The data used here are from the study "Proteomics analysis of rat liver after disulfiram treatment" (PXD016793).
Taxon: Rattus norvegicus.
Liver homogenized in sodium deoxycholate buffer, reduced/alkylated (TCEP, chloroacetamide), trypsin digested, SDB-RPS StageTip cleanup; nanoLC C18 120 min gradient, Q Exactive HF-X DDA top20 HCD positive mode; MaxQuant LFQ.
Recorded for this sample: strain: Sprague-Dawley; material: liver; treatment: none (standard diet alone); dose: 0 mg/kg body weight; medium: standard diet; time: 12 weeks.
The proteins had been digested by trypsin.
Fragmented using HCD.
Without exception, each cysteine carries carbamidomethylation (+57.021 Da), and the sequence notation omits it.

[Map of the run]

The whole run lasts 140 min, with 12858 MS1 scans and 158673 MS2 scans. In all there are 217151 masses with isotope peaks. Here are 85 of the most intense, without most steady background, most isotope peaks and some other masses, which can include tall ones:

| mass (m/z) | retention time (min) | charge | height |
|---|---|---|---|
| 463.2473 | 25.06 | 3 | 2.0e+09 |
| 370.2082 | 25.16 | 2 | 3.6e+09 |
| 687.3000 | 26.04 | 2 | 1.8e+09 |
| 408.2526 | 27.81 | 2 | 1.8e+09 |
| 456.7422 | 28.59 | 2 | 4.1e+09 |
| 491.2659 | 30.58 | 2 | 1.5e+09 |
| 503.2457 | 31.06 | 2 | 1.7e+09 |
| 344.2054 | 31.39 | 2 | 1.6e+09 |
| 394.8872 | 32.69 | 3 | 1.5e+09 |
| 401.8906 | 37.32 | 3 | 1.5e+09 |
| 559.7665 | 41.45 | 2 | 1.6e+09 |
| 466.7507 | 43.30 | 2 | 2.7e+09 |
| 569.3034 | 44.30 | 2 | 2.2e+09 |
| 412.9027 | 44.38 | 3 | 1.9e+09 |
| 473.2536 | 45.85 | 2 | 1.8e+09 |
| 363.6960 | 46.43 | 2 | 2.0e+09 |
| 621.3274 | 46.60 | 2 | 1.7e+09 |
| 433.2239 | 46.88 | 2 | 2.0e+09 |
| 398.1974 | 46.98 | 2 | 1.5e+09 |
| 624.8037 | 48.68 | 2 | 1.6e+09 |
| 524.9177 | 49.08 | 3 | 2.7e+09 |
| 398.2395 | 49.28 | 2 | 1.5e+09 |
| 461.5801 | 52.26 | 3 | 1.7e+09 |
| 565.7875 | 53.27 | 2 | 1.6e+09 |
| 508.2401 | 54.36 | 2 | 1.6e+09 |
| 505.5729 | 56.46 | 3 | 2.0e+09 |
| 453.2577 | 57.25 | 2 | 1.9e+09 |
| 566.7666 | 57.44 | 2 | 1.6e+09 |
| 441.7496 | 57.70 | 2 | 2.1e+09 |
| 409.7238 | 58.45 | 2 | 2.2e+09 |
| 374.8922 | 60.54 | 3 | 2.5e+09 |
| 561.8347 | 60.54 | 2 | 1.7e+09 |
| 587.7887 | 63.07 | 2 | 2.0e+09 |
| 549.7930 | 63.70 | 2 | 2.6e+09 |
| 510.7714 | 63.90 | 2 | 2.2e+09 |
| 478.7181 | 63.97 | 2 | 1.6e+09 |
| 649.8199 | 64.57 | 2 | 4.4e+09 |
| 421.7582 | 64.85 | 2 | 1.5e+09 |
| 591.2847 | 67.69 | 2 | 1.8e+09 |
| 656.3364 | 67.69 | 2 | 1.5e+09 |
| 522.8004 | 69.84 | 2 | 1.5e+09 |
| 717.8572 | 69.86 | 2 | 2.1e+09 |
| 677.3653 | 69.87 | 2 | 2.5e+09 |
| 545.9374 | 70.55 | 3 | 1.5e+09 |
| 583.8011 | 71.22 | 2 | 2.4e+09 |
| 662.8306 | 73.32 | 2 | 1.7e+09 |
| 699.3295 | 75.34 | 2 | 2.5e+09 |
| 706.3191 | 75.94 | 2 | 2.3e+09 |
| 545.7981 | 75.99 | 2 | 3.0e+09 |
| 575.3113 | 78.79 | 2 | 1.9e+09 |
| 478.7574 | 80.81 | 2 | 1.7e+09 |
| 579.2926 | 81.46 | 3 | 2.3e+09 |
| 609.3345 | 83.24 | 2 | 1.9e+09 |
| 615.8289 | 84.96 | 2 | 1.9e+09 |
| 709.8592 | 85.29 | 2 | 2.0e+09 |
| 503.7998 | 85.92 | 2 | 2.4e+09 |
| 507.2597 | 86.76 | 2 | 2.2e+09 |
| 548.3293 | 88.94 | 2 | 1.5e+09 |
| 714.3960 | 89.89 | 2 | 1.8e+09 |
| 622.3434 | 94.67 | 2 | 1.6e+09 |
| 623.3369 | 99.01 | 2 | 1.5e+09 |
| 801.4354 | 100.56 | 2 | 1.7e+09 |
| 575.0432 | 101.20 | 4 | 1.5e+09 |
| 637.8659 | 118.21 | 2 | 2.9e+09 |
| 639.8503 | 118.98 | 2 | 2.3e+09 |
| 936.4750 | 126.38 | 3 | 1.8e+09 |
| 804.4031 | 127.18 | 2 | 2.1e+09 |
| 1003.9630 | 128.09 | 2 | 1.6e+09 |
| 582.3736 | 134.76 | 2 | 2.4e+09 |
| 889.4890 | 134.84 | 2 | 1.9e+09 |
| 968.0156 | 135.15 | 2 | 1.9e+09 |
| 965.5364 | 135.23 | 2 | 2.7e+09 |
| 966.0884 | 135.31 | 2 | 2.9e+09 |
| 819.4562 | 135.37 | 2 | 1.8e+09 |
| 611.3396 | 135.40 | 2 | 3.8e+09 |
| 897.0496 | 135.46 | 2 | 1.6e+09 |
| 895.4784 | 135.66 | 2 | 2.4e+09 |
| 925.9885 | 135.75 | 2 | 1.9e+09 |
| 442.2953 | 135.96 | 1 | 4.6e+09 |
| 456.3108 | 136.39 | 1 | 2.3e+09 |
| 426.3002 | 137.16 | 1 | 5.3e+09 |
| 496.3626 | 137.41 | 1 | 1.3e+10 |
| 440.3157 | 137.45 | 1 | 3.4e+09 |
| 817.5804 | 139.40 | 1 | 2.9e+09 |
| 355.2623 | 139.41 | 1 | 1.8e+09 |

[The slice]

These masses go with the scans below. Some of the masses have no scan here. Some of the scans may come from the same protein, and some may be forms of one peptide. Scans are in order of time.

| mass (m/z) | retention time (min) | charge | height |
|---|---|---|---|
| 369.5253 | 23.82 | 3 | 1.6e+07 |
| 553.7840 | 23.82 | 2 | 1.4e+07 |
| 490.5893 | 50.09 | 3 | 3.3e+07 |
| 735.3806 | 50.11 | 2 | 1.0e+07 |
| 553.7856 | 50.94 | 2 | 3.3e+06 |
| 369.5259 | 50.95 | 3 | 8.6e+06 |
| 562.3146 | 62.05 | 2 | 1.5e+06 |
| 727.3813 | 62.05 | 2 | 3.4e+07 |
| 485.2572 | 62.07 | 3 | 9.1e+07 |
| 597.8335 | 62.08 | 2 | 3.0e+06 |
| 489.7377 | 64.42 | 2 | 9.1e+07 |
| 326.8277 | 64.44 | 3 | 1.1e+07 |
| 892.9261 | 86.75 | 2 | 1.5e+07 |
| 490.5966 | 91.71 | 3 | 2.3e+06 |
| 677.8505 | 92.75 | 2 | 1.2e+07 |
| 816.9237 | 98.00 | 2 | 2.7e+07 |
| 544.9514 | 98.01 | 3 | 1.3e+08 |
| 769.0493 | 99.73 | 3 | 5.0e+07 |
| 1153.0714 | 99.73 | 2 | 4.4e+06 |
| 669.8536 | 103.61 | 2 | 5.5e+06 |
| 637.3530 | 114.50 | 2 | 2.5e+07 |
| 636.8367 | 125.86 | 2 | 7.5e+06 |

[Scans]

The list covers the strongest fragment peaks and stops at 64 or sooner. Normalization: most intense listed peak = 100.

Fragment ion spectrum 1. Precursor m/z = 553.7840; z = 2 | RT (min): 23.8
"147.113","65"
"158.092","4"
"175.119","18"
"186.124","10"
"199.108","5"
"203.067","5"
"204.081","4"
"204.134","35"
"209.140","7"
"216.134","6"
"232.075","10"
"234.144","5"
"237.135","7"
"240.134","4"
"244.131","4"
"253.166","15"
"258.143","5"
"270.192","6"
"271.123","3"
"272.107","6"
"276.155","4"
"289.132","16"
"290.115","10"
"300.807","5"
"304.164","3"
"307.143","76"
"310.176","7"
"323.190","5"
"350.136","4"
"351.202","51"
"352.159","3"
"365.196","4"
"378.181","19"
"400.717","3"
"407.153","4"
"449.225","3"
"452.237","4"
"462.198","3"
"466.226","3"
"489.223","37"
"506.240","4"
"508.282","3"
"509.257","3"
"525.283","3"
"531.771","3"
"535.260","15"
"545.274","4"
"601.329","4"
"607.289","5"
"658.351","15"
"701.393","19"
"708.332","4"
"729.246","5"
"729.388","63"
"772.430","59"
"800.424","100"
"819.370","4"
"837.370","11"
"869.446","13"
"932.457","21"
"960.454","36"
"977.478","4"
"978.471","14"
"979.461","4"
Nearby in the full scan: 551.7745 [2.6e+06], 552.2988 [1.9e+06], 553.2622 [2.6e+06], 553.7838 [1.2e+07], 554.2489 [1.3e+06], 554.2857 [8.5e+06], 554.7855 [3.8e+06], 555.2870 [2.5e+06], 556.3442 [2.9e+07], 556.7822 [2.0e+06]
Best match: LRETTGAACK (secure, 99%)
Protein: Glutathione S-transferase kappa 1 (Gstk1, P24473)
Marked peaks:
ion	m/z
y1+	147.11
internal AC-CO	204.08
internal AC	232.08
b2-NH3+	253.17
b2+	270.19
y2-H2O+	289.13
y2-NH3+	290.12
y2+	307.14
b7++	365.20
y3+	378.18
b8++	400.72
y5+	506.24
precursor-NH3++	545.27
b5+	601.33
y6+	607.29
b6+	658.35
a7+	701.39
y7+	708.33
b7+	729.39
a8+	772.43
b8+	800.42
y8-H2O+	819.37
y8+	837.37
a9+	932.46
b9+	960.45

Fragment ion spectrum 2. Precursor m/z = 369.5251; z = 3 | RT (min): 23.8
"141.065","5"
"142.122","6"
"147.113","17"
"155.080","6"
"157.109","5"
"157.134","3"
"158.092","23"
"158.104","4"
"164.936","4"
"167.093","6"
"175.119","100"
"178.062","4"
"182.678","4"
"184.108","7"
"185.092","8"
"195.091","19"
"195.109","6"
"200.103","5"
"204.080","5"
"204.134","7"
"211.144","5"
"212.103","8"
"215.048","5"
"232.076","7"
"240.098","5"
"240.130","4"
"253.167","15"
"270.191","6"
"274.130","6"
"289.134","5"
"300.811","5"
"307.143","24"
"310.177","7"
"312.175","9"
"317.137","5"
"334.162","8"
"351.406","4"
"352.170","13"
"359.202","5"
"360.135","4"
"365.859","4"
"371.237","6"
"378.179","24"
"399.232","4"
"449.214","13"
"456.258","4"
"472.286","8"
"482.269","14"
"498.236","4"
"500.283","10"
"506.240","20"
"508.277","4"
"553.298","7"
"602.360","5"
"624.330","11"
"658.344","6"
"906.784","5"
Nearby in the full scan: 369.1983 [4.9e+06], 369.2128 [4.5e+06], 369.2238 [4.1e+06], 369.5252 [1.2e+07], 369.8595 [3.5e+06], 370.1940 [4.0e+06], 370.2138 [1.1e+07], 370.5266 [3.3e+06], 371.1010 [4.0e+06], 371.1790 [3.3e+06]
The same neutral mass as scan 1, in a different charge state and at about the same time. The peaks in common include that scan's b2+, b6+, y1+, y2+, y3+ and y5+.
Best match: LRETTGAACK (secure, 99%)
Protein: Glutathione S-transferase kappa 1 (Gstk1, P24473)
Marked peaks:
ion	m/z
y1+	147.11
internal GAA	200.10
b2-NH3+	253.17
b2+	270.19
y2-H2O+	289.13
y2+	307.14
internal GAAC	360.14
a3+	371.24
y3+	378.18
b3+	399.23
y4+	449.21
a4+	472.29
b4-H2O+	482.27
b4+	500.28
y5+	506.24
b6+	658.34

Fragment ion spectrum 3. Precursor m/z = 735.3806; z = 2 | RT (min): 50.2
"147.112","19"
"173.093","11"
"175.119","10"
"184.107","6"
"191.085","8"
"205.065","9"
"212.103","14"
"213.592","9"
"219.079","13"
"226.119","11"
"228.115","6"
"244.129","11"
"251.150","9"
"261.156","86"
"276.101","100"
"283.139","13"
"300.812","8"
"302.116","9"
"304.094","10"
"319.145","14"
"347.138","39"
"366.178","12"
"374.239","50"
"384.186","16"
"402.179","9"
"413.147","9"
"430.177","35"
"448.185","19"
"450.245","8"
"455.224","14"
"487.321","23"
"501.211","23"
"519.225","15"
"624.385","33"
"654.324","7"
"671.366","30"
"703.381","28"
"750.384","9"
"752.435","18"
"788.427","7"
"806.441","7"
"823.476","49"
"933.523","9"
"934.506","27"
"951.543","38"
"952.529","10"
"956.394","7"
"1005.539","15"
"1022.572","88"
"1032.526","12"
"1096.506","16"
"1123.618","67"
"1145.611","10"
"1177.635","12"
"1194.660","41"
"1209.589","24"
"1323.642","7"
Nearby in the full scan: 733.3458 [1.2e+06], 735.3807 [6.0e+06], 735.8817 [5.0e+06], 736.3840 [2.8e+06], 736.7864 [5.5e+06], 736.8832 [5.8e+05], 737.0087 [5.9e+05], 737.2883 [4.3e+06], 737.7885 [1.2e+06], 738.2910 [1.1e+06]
Best match: AGM[+15.9949]ATAQAQHLLNK (secure, 99%)
Protein: Glutathione S-transferase kappa 1 (Gstk1, P24473)
Marked peaks:
ion	m/z
y1+	147.11
internal AT	173.09
internal M[+15.9949]A-CO	191.09
internal GM[+15.9949]	205.07
b3-CH4SO+	212.10
internal M[+15.9949]A	219.08
y2-NH3+	244.13
internal HL	251.15
y2+	261.16
b3+	276.10
b4-CH4SO+	283.14
a4+	319.15
b4+	347.14
y3+	374.24
b5-CH4SO+	384.19
b5-H2O+	430.18
b5+	448.19
internal AQHL	450.25
b6-CH4SO+	455.22
y4+	487.32
b6-H2O+	501.21
b6+	519.23
y5+	624.39
b8-CH4SO+	654.32
precursor-CH4SO++	703.38
y6+	752.44
y7-NH3+	806.44
y7+	823.48
y8-NH3+	934.51
y8+	951.54
y9-NH3+	1005.54
y9+	1022.57
b11-CH4SO+	1032.53
b11+	1096.51
y10+	1123.62
y11-NH3+	1177.64
y11+	1194.66
b12+	1209.59
b13+	1323.64

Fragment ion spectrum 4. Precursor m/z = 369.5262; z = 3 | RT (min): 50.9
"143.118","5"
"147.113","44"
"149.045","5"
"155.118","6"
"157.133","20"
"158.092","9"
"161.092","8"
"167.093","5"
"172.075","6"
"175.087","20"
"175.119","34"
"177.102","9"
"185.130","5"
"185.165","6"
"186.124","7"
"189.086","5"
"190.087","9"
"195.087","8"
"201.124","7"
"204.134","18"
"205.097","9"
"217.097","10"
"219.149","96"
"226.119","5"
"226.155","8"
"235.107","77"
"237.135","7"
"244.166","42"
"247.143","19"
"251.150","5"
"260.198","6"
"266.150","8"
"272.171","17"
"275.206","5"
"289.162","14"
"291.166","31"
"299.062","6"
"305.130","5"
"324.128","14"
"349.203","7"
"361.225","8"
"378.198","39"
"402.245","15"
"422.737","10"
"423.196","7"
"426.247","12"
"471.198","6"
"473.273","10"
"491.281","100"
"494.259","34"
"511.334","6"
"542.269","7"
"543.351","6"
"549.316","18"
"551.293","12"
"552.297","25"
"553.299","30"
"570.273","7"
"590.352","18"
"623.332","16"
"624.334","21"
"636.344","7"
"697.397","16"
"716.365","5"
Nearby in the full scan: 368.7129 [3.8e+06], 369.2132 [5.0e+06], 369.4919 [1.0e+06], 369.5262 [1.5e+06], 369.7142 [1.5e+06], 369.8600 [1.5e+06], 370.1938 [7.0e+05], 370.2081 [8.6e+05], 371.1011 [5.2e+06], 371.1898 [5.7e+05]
Best match: DFFGEHVKK (secure, 99%)
Protein: Glutathione S-transferase kappa 1 (Gstk1, P24473)
Marked peaks:
ion	m/z
y1+	147.11
a2+	235.11
y2+	275.21
y6++	349.20
y7++	422.74
y4+	511.33
y6+	697.40

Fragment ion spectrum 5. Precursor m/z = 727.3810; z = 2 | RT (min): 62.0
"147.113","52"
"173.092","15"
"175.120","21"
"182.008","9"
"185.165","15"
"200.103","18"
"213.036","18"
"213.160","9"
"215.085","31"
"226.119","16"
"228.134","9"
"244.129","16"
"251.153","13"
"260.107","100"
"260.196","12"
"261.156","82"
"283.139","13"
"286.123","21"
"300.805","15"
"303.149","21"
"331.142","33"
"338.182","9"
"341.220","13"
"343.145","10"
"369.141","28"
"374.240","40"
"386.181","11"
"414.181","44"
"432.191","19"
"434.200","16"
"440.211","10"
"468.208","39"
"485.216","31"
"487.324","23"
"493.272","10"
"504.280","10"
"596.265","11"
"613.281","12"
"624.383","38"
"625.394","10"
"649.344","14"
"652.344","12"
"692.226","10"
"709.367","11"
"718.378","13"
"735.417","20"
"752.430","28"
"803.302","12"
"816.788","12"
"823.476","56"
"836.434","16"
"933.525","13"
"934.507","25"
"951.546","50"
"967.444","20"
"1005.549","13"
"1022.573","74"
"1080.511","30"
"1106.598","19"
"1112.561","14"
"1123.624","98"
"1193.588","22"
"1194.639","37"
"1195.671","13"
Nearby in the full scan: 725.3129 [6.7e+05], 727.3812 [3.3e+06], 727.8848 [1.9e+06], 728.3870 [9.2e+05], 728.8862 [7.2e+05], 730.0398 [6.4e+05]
Compared with scan 3, this peptide measures about 16.00 Da lighter. Recurring here: that scan's y3+, y4+, y5+, y6+, y7+, y8+, y9+ and y10+. Shifted by that mass: scan 3's b3+ to 260.11, b4+ to 331.14, b5+ to 432.19, b11+ to 1080.51.
Best match: AGMATAQAQHLLNK (secure, 99%)
Protein: Glutathione S-transferase kappa 1 (Gstk1, P24473)
Marked peaks:
ion	m/z
y1+	147.11
internal AT	173.09
internal AQ	200.10
internal LN	228.13
y2-NH3+	244.13
b3+	260.11
y2+	261.16
a4+	303.15
b4+	331.14
internal LLN	341.22
y3+	374.24
b5-H2O+	414.18
b5+	432.19
b6-H2O+	485.22
y4+	487.32
b7-H2O+	613.28
y5+	624.38
precursor-H2O++	718.38
y6-NH3+	735.42
y6+	752.43
y7+	823.48
y8-NH3+	934.51
y8+	951.55
b10+	967.44
y9-NH3+	1005.55
y9+	1022.57
b11+	1080.51
y10-NH3+	1106.60
y10+	1123.62

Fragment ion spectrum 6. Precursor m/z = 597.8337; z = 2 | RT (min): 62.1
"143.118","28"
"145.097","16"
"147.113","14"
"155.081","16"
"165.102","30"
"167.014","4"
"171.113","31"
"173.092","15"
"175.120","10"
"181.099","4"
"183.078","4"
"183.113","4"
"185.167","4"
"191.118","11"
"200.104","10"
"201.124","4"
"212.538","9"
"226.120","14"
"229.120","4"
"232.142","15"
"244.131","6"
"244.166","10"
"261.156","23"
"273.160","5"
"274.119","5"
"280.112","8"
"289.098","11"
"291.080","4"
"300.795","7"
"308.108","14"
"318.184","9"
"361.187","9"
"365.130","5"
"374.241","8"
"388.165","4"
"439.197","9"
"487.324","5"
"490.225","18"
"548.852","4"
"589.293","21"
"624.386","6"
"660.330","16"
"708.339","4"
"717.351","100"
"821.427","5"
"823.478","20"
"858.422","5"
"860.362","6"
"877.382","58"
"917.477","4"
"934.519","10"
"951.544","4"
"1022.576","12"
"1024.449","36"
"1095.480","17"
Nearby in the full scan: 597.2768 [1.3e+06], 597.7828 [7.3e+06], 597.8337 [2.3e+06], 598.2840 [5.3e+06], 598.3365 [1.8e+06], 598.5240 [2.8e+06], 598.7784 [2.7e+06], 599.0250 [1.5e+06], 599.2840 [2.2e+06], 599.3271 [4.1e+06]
Against scan 5, the neutral mass is about 259.09 Da lighter. The two peak together, so the shorter may have broken off the longer in the ion source. Shared peaks include scan 5's y1+, y2+, y3+, y4+, y5+, y7+, y8+ and y9+. Shifted by that mass: that scan's b5+ to 173.09 (b2+ here), b10+ to 708.34 (b7+ here), b11+ to 821.43 (b8+ here).
Best match: ATAQAQHLLNK (secure, 99%)
Protein: Glutathione S-transferase kappa 1 (Gstk1, P24473)
Marked peaks:
ion	m/z
a2+	145.10
y1+	147.11
b2-H2O+	155.08
b2+	173.09
b3-H2O+	226.12
b3+	244.13
y2+	261.16
y3+	374.24
y4+	487.32
y5+	624.39
b7+	708.34
b8+	821.43
y7+	823.48
b9-NH3+	917.48
b9+	934.52
y8+	951.54
y9+	1022.58

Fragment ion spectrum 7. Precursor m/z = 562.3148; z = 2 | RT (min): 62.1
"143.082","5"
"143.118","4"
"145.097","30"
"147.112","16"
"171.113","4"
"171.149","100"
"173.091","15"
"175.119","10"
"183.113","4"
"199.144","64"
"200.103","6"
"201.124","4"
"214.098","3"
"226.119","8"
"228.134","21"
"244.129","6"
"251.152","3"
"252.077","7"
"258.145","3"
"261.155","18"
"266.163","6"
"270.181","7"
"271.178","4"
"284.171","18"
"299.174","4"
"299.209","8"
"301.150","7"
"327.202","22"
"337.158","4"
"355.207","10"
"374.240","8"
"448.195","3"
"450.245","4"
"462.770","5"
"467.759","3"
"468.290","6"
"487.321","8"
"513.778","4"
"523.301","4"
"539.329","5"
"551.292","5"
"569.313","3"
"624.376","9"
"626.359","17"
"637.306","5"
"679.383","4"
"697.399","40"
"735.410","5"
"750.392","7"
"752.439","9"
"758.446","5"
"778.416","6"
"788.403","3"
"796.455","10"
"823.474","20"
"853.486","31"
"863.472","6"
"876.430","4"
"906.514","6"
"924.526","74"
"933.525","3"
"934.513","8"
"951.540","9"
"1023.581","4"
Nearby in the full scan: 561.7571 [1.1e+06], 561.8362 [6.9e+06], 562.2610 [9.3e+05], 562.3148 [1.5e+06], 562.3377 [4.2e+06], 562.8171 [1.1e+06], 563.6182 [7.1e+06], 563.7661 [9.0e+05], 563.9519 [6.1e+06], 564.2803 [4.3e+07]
Relative to scan 6, this peptide measures about 71.04 Da lighter. The two peak together, so the shorter may have broken off the longer in the ion source. Shared peaks include scan 6's y1+, y2+, y3+, y4+, y5+, y7+ and y8+. Moved by the same mass: scan 6's b3+ to 173.09 (b2+ here), b7+ to 637.31 (b6+ here), b8+ to 750.39 (b7+ here), b9+ to 863.47 (b8+ here).
Best match: TAQAQHLLNK (secure, 99%)
Protein: Glutathione S-transferase kappa 1 (Gstk1, P24473)
Marked peaks:
ion	m/z
a2+	145.10
y1+	147.11
b2+	173.09
y2-NH3+	244.13
y2+	261.16
b3+	301.15
y3+	374.24
internal AQHL	450.25
y8-NH3++	467.76
y4+	487.32
y5+	624.38
b6+	637.31
y6-NH3+	735.41
b7+	750.39
y6+	752.44
y7+	823.47
b8+	863.47
y8-NH3+	934.51
y8+	951.54

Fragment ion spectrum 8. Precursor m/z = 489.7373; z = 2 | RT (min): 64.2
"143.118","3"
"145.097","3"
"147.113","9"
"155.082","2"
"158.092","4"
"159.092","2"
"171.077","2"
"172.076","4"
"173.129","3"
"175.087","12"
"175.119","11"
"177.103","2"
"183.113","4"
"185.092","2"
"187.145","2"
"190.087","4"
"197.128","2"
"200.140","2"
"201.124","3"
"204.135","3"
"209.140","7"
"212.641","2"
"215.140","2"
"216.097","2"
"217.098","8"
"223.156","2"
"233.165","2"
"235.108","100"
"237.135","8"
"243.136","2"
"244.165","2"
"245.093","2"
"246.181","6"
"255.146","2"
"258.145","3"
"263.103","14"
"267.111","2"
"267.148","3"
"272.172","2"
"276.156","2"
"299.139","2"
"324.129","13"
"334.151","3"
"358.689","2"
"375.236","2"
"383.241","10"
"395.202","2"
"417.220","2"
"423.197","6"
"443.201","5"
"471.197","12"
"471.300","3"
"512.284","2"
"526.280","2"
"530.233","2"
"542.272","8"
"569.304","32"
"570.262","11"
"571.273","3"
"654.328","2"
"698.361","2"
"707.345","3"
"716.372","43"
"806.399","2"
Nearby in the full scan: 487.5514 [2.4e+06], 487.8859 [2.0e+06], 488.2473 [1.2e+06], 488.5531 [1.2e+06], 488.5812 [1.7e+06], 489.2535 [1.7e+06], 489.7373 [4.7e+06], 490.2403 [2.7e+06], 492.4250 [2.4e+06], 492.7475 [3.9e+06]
Against scan 4, the neutral mass is about 128.10 Da lighter. The peaks in common include that scan's y1+. Shifted by that mass, divided by the ion's charge: scan 4's y4+ to 383.24 (y3+ here), y6+ to 569.30 (y5+ here), y7++ to 358.69 (y6++ here).
Best match: DFFGEHVK (secure, 99%)
Protein: Glutathione S-transferase kappa 1 (Gstk1, P24473)
Marked peaks:
ion	m/z
y1+	147.11
internal HV-CO	209.14
a2+	235.11
internal HV	237.14
b2-H2O+	245.09
y2+	246.18
b2+	263.10
internal EH	267.11
internal GEH	324.13
y6++	358.69
y3+	383.24
internal GEHV	423.20
internal FGEH	471.20
y4+	512.28
y5+	569.30
y6-H2O+	698.36
y6+	716.37

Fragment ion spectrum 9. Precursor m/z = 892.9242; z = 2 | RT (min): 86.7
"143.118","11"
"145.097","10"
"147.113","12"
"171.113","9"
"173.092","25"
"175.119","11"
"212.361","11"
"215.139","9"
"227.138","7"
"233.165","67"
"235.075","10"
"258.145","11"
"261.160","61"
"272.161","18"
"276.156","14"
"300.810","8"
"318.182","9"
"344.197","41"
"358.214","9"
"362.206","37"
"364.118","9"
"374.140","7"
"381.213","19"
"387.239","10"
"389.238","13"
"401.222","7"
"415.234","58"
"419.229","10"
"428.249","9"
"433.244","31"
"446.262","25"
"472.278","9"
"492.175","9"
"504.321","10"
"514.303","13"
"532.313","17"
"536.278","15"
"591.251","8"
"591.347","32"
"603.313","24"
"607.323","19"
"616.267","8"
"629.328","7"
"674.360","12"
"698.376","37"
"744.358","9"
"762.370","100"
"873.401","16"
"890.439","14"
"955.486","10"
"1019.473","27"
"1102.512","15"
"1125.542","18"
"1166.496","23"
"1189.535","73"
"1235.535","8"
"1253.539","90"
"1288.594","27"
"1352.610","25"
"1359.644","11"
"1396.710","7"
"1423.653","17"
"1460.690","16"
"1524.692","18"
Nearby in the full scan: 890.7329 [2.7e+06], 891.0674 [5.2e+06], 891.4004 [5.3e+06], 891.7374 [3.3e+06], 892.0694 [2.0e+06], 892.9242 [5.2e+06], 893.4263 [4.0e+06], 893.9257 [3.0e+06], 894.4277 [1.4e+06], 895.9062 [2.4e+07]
Best match: FLTAVSM[+15.9949]EQPEM[+15.9949]LEK (secure, 99%)
Protein: Glutathione S-transferase kappa 1 (Gstk1, P24473)
Marked peaks:
ion	m/z
internal AV-CO	143.12
internal TA-CO	145.10
y1+	147.11
internal AV	171.11
internal TA	173.09
internal LT	215.14
a2+	233.17
internal SM[+15.9949]	235.08
y2-H2O+	258.15
b2+	261.16
internal TAV	272.16
y2+	276.16
b3-H2O+	344.20
b3+	362.21
internal SM[+15.9949]E	364.12
internal PEM[+15.9949]	374.14
y3+	389.24
b4-H2O+	415.23
b4+	433.24
y4-CH4SO+	472.28
internal SM[+15.9949]EQ	492.18
a5+	504.32
b5-H2O+	514.30
b5+	532.31
y4+	536.28
internal PEM[+15.9949]LE	616.27
y6-CH4SO+	698.38
y6-H2O+	744.36
y6+	762.37
y7-NH3+	873.40
y8+	1019.47
y9-CH4SO+	1102.51
y9+	1166.50
y10-CH4SO+	1189.54
y10-H2O+	1235.54
y10+	1253.54
y11+	1352.61
y12-CH4SO+	1359.64
y12+	1423.65
y13-CH4SO+	1460.69
y13+	1524.69

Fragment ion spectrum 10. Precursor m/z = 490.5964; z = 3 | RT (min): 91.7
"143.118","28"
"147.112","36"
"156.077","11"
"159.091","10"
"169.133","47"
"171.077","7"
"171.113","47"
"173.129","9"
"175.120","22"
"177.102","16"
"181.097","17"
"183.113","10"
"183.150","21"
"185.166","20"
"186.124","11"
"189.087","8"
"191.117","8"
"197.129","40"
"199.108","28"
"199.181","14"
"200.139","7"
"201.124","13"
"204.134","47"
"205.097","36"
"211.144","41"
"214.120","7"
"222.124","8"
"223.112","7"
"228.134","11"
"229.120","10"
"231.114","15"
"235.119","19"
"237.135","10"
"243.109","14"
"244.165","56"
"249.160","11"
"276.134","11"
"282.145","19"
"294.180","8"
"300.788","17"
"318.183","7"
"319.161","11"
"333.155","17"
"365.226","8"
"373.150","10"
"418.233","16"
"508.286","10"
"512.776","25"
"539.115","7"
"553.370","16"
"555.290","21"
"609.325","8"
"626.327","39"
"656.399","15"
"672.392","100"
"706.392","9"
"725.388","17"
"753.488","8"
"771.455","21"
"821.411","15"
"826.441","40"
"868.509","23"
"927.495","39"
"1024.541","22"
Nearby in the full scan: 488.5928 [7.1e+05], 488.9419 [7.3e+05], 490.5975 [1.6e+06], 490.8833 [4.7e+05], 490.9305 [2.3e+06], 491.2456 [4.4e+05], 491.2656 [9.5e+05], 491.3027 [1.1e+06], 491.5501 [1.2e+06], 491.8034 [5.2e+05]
Best match: GAFGLPTTVAHVDGK (secure, 99%)
Protein: Glutathione S-transferase kappa 1 (Gstk1, P24473)
Marked peaks:
ion	m/z
y1+	147.11
y2-H2O+	186.12
y2+	204.13
b3+	276.13
internal FGL	318.18
y3+	319.16
b4+	333.16
y4+	418.23
y10++	512.78
y5+	555.29
y6+	626.33
y7+	725.39
y8+	826.44
y9+	927.50
y10+	1024.54

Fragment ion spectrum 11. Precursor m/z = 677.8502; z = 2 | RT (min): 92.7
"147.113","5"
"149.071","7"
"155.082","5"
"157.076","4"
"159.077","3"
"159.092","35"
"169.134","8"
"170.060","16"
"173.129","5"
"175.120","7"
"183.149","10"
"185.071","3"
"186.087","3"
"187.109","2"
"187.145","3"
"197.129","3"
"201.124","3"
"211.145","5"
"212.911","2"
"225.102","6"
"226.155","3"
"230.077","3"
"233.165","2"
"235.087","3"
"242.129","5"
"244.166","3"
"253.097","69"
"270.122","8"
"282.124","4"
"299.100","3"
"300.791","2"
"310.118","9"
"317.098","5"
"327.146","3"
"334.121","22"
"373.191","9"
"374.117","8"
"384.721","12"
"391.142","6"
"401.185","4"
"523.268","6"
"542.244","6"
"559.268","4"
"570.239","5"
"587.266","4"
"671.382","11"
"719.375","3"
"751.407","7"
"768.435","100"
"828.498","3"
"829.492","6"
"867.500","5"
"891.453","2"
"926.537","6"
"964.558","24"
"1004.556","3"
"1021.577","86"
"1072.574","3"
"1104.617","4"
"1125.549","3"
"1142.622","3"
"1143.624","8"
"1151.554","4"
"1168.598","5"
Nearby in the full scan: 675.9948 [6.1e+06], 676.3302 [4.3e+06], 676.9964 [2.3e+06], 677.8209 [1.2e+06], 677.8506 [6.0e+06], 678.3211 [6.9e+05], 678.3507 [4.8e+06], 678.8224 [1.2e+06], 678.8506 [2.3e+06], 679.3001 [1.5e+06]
Best match: WM[+15.9949]GPVPPTLNAR (secure, 99%)
Protein: Glutathione S-transferase kappa 1 (Gstk1, P24473)
Marked peaks:
ion	m/z
internal GP	155.08
imm(W)	159.09
internal PV-CO	169.13
y1+	175.12
internal NA	186.09
internal PV	197.13
b2-CH4SO+	270.12
b3-CH4SO+	327.15
b2+	334.12
y7++	384.72
b3+	391.14
internal M[+15.9949]GPV	401.19
b5-CH4SO+	523.27
a5+	559.27
b5+	587.27
y6+	671.38
y7-NH3+	751.41
y7+	768.44
y8+	867.50
y9+	964.56
y10-NH3+	1004.56
y10+	1021.58
y11-CH4SO+	1104.62

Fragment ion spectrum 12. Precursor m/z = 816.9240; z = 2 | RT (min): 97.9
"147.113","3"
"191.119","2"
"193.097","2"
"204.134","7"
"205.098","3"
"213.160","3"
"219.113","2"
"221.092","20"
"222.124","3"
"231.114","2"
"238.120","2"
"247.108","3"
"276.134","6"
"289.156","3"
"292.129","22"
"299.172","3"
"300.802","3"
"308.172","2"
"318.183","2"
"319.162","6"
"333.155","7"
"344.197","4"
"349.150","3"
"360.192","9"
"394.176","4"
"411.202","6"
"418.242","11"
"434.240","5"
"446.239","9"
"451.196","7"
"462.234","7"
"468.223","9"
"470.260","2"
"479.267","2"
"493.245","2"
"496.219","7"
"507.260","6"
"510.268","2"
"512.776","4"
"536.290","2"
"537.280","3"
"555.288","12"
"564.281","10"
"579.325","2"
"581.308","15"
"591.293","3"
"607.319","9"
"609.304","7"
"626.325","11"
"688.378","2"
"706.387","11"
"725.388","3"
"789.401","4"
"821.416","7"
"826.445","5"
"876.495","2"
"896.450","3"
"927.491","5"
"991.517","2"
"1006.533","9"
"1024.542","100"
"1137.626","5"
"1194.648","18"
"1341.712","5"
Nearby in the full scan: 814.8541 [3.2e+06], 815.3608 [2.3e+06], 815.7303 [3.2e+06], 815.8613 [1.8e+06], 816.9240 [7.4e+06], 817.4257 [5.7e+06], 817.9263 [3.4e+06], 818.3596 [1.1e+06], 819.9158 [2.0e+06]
Compared with scan 10, the neutral mass is about 163.07 Da heavier. Shared peaks include scan 10's y3+, y5+, y6+, y7+, y8+, y9+, y10+ and y10++. Shifted by that mass: scan 10's b4+ to 496.22 (b5+ here).
Best match: YGAFGLPTTVAHVDGK (secure, 99%)
Protein: Glutathione S-transferase kappa 1 (Gstk1, P24473)
Marked peaks:
ion	m/z
y1+	147.11
internal AF-CO	191.12
a2+	193.10
y2+	204.13
internal FG	205.10
internal AF	219.11
b2+	221.09
internal GAF	276.13
b3+	292.13
internal VAH	308.17
internal FGL	318.18
y3+	319.16
internal GAFG	333.16
a5+	468.22
internal PTTVA	470.26
b5+	496.22
y10++	512.78
y5-H2O+	537.28
y5+	555.29
a6+	581.31
b6-H2O+	591.29
internal PTTVAH	607.32
b6+	609.30
y6+	626.33
y7+	725.39
y8+	826.45
y9+	927.49
y10-H2O+	1006.53
y10+	1024.54
y11+	1137.63
y12+	1194.65
y13+	1341.71

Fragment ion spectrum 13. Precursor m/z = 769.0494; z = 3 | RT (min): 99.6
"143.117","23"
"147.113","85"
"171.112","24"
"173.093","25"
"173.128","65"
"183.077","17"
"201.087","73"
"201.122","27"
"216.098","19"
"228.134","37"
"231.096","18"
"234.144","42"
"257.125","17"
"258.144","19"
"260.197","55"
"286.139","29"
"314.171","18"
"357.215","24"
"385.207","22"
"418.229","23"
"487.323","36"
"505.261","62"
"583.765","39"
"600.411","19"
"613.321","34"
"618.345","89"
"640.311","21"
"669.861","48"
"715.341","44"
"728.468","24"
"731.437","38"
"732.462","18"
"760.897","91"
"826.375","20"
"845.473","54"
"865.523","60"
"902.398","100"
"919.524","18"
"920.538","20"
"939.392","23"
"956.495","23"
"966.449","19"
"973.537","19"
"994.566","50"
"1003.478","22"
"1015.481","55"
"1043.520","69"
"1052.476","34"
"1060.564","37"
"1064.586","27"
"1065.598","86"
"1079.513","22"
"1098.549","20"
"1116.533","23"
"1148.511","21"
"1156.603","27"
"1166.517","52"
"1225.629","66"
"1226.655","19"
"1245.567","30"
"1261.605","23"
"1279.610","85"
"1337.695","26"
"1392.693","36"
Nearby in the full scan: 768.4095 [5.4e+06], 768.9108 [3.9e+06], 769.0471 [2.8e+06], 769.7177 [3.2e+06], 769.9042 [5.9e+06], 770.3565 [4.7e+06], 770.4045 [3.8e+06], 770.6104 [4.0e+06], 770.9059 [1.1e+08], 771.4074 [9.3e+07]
Best match: IWSRDEDITESQNILSAAEK (secure, 99%)
Protein: Glutathione S-transferase kappa 1 (Gstk1, P24473)
Marked peaks:
ion	m/z
y1+	147.11
y2-H2O+	258.14
y7-H2O++	357.22
y4+	418.23
y5+	505.26
y6+	618.35
y7+	731.44
y8+	845.47
b7+	902.40
y9-NH3+	956.50
y9+	973.54
y18++	1003.48
b8+	1015.48
y10+	1060.56
b9+	1116.53
b10+	1245.57

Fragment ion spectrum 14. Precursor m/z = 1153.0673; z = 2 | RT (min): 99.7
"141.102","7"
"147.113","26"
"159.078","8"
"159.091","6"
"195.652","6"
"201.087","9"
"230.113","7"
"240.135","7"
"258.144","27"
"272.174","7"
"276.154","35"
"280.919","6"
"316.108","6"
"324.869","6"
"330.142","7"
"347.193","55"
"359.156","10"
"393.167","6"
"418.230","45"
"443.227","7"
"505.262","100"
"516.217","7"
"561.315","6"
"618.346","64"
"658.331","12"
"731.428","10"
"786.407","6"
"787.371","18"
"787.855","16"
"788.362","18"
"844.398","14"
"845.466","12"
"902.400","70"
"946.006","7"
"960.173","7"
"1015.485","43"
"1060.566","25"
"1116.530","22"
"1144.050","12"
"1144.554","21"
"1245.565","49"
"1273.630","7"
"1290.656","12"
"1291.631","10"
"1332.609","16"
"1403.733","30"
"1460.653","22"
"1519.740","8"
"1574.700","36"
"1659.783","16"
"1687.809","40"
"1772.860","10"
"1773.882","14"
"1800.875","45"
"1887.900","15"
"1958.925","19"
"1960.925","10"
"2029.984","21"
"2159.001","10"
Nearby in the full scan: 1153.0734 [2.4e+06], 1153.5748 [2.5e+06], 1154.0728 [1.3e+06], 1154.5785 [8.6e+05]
The same neutral mass as scan 13, in a different charge state and at about the same time. Recurring here: that scan's b10+, y1+, y4+, y5+, y6+, y7+, y8+ and y10+.
Best match: IWSRDEDITESQNILSAAEK (secure, 99%)
Protein: Glutathione S-transferase kappa 1 (Gstk1, P24473)
Marked peaks:
ion	m/z
y1+	147.11
internal SA	159.08
imm(W)	159.09
internal AE	201.09
internal SAA	230.11
y2-H2O+	258.14
a2+	272.17
y2+	276.15
internal SQN	330.14
y3+	347.19
internal SAAE	359.16
y4+	418.23
internal SQNI	443.23
y5+	505.26
y6+	618.35
b5+	658.33
y7+	731.43
b6+	787.37
b13++	787.86
b13++ 13C	788.36
b14++	844.40
y8+	845.47
b7+	902.40
b8+	1015.49
y10+	1060.57
b9+	1116.53
precursor-H2O++	1144.05
precursor-NH3++	1144.55
b10+	1245.57
y12-NH3+	1273.63
y12+	1290.66
b11+	1332.61
y13+	1403.73
b12+	1460.65
b13+	1574.70
b14+	1687.81
b15+	1800.88
b16+	1887.90
b17+	1958.93
b18+	2029.98
b19+	2159.00

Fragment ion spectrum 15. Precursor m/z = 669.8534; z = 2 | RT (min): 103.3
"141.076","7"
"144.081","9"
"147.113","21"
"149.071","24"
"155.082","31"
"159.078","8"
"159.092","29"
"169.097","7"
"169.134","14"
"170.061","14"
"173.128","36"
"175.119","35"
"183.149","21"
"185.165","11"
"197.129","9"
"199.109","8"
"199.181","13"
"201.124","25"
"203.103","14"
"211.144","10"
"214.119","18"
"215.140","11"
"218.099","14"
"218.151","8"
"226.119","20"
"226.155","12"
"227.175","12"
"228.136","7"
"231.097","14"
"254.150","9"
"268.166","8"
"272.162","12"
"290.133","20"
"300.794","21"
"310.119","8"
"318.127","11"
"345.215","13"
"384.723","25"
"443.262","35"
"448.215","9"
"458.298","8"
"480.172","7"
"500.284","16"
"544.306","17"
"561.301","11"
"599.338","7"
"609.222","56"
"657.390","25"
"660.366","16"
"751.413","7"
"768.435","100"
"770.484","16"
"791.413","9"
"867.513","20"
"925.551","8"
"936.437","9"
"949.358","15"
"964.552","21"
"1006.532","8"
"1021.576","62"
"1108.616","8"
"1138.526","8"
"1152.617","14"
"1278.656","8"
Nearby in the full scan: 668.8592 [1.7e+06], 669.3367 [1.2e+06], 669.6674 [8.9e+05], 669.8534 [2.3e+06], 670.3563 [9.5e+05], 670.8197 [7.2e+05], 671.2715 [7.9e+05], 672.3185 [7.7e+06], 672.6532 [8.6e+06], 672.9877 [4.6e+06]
Relative to scan 11, this peptide measures about 15.99 Da lighter. The peaks in common include scan 11's y1+, y7+, y7++, y9+ and y10+. Shifted by that mass: that scan's b2+ to 318.13.
Best match: WMGPVPPTLNAR (secure, 99%)
Protein: Glutathione S-transferase kappa 1 (Gstk1, P24473)
Marked peaks:
ion	m/z
imm(W)	159.09
y1+	175.12
internal GPV	254.15
a2+	290.13
b2+	318.13
y7++	384.72
y7-NH3+	751.41
y7+	768.44
y9+	964.55
y10+	1021.58
y11+	1152.62

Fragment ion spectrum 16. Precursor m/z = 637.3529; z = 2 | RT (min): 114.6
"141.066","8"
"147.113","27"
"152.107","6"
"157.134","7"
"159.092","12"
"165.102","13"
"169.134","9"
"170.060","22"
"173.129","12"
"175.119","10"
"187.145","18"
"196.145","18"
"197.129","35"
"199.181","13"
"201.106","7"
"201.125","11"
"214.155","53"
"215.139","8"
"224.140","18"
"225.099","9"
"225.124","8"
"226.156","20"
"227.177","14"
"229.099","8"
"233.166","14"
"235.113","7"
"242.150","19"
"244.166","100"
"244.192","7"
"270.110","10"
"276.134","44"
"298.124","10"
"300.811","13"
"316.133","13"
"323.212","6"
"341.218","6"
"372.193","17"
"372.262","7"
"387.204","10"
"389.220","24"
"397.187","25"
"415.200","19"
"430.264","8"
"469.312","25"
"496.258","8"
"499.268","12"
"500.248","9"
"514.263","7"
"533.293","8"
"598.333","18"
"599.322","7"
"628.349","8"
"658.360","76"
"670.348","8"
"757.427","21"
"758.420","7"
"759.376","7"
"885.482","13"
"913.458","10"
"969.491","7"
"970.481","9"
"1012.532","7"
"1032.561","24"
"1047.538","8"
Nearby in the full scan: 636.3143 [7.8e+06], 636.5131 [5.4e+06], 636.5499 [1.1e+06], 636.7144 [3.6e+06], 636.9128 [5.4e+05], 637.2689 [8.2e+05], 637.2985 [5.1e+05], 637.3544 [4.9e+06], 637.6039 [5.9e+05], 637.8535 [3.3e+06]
Best match: QLFQVPMSVPK (secure, 99%)
Protein: Glutathione S-transferase kappa 1 (Gstk1, P24473)
Marked peaks:
ion	m/z
y1+	147.11
internal VP-CO	169.13
internal VP	197.13
internal PM-CO	201.11
a2+	214.16
b2-H2O+	224.14
b2-NH3+	225.12
y2-H2O+	226.16
internal PM	229.10
b2+	242.15
y2+	244.17
internal FQ	276.13
internal PMS-H2O	298.12
internal PMS	316.13
b3-NH3+	372.19
b3+	389.22
internal VPMS	415.20
y4+	430.26
b4-H2O+	499.27
b4-NH3+	500.25
b5-H2O+	598.33
b5-NH3+	599.32
precursor-H2O++	628.35
y6+	658.36
y7+	757.43
y8+	885.48
b8-H2O+	913.46
b9-H2O+	1012.53
y9+	1032.56

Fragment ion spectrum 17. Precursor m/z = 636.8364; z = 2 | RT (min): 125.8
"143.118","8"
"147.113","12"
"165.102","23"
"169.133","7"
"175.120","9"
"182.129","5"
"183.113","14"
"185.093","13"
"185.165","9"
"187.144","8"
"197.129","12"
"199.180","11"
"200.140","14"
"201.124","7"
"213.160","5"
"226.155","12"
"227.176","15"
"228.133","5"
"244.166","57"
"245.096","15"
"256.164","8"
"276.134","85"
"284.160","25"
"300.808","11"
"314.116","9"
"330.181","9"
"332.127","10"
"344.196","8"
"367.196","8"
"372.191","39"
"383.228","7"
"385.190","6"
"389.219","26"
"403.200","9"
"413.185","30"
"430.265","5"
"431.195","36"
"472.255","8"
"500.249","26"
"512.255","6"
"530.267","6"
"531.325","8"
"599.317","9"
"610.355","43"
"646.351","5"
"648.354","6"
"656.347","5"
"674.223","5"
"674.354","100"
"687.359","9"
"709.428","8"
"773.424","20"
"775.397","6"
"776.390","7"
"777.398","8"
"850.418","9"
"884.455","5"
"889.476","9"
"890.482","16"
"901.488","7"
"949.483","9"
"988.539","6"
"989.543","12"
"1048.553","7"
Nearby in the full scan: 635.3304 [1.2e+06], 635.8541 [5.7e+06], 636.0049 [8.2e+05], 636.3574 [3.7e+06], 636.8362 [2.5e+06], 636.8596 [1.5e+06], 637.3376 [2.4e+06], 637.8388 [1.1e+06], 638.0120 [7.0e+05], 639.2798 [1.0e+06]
Against scan 16, this peptide measures about 1.03 Da lighter. Recurring here: scan 16's y1+, y2+ and y4+.
Best match: [-17.0265]-QLFQVPM[+15.9949]SVPK (secure, 99%)
Protein: Glutathione S-transferase kappa 1 (Gstk1, P24473)
Marked peaks:
ion	m/z
y1+	147.11
a2+	197.13
y2-H2O+	226.16
y2+	244.17
internal SVP	284.16
internal PM[+15.9949]S-H2O	314.12
internal PM[+15.9949]S	332.13
a3+	344.20
b3+	372.19
internal LFQ	389.22
y4+	430.27
internal VPM[+15.9949]S	431.20
a4+	472.26
b4+	500.25
b5+	599.32
y6-CH4SO+	610.36
y6-H2O+	656.35
y6+	674.35
y7-CH4SO+	709.43
y7+	773.42
y8-NH3+	884.46
y8+	901.49
y9+	1048.55

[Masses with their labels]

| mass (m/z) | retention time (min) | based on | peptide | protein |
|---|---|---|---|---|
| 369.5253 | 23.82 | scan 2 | LRETTGAACK | Gstk1 |
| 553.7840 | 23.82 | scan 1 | LRETTGAACK | Gstk1 |
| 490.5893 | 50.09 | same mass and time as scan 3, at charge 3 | AGM[+15.9949]ATAQAQHLLNK | Gstk1 |
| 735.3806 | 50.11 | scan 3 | AGM[+15.9949]ATAQAQHLLNK | Gstk1 |
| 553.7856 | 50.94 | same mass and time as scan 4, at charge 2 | DFFGEHVKK | Gstk1 |
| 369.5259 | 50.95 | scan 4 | DFFGEHVKK | Gstk1 |
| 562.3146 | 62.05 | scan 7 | TAQAQHLLNK | Gstk1 |
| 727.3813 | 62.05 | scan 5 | AGMATAQAQHLLNK | Gstk1 |
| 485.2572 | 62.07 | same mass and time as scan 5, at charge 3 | AGMATAQAQHLLNK | Gstk1 |
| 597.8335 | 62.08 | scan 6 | ATAQAQHLLNK | Gstk1 |
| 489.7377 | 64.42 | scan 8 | DFFGEHVK | Gstk1 |
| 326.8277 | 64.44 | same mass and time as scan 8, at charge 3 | DFFGEHVK | Gstk1 |
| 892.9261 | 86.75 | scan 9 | FLTAVSM[+15.9949]EQPEM[+15.9949]LEK | Gstk1 |
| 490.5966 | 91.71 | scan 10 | GAFGLPTTVAHVDGK | Gstk1 |
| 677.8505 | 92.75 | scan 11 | WM[+15.9949]GPVPPTLNAR | Gstk1 |
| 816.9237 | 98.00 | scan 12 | YGAFGLPTTVAHVDGK | Gstk1 |
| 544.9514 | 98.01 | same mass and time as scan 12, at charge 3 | YGAFGLPTTVAHVDGK | Gstk1 |
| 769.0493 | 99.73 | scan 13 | IWSRDEDITESQNILSAAEK | Gstk1 |
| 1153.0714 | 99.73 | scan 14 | IWSRDEDITESQNILSAAEK | Gstk1 |
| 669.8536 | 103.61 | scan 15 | WMGPVPPTLNAR | Gstk1 |
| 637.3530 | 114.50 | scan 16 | QLFQVPMSVPK | Gstk1 |
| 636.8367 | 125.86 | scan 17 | [-17.0265]-QLFQVPM[+15.9949]SVPK | Gstk1 |

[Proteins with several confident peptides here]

- Scans 1, 2, 3, 4, 5, 6, 7, 8, 9, 10, 11, 12, 13, 14, 15, 16 and 17: 12 peptides of Glutathione S-transferase kappa 1 (Gstk1, P24473). These scans cover residues 75-94, 102-116, 125-158, 168-193 and 214-225 of its 226 residues.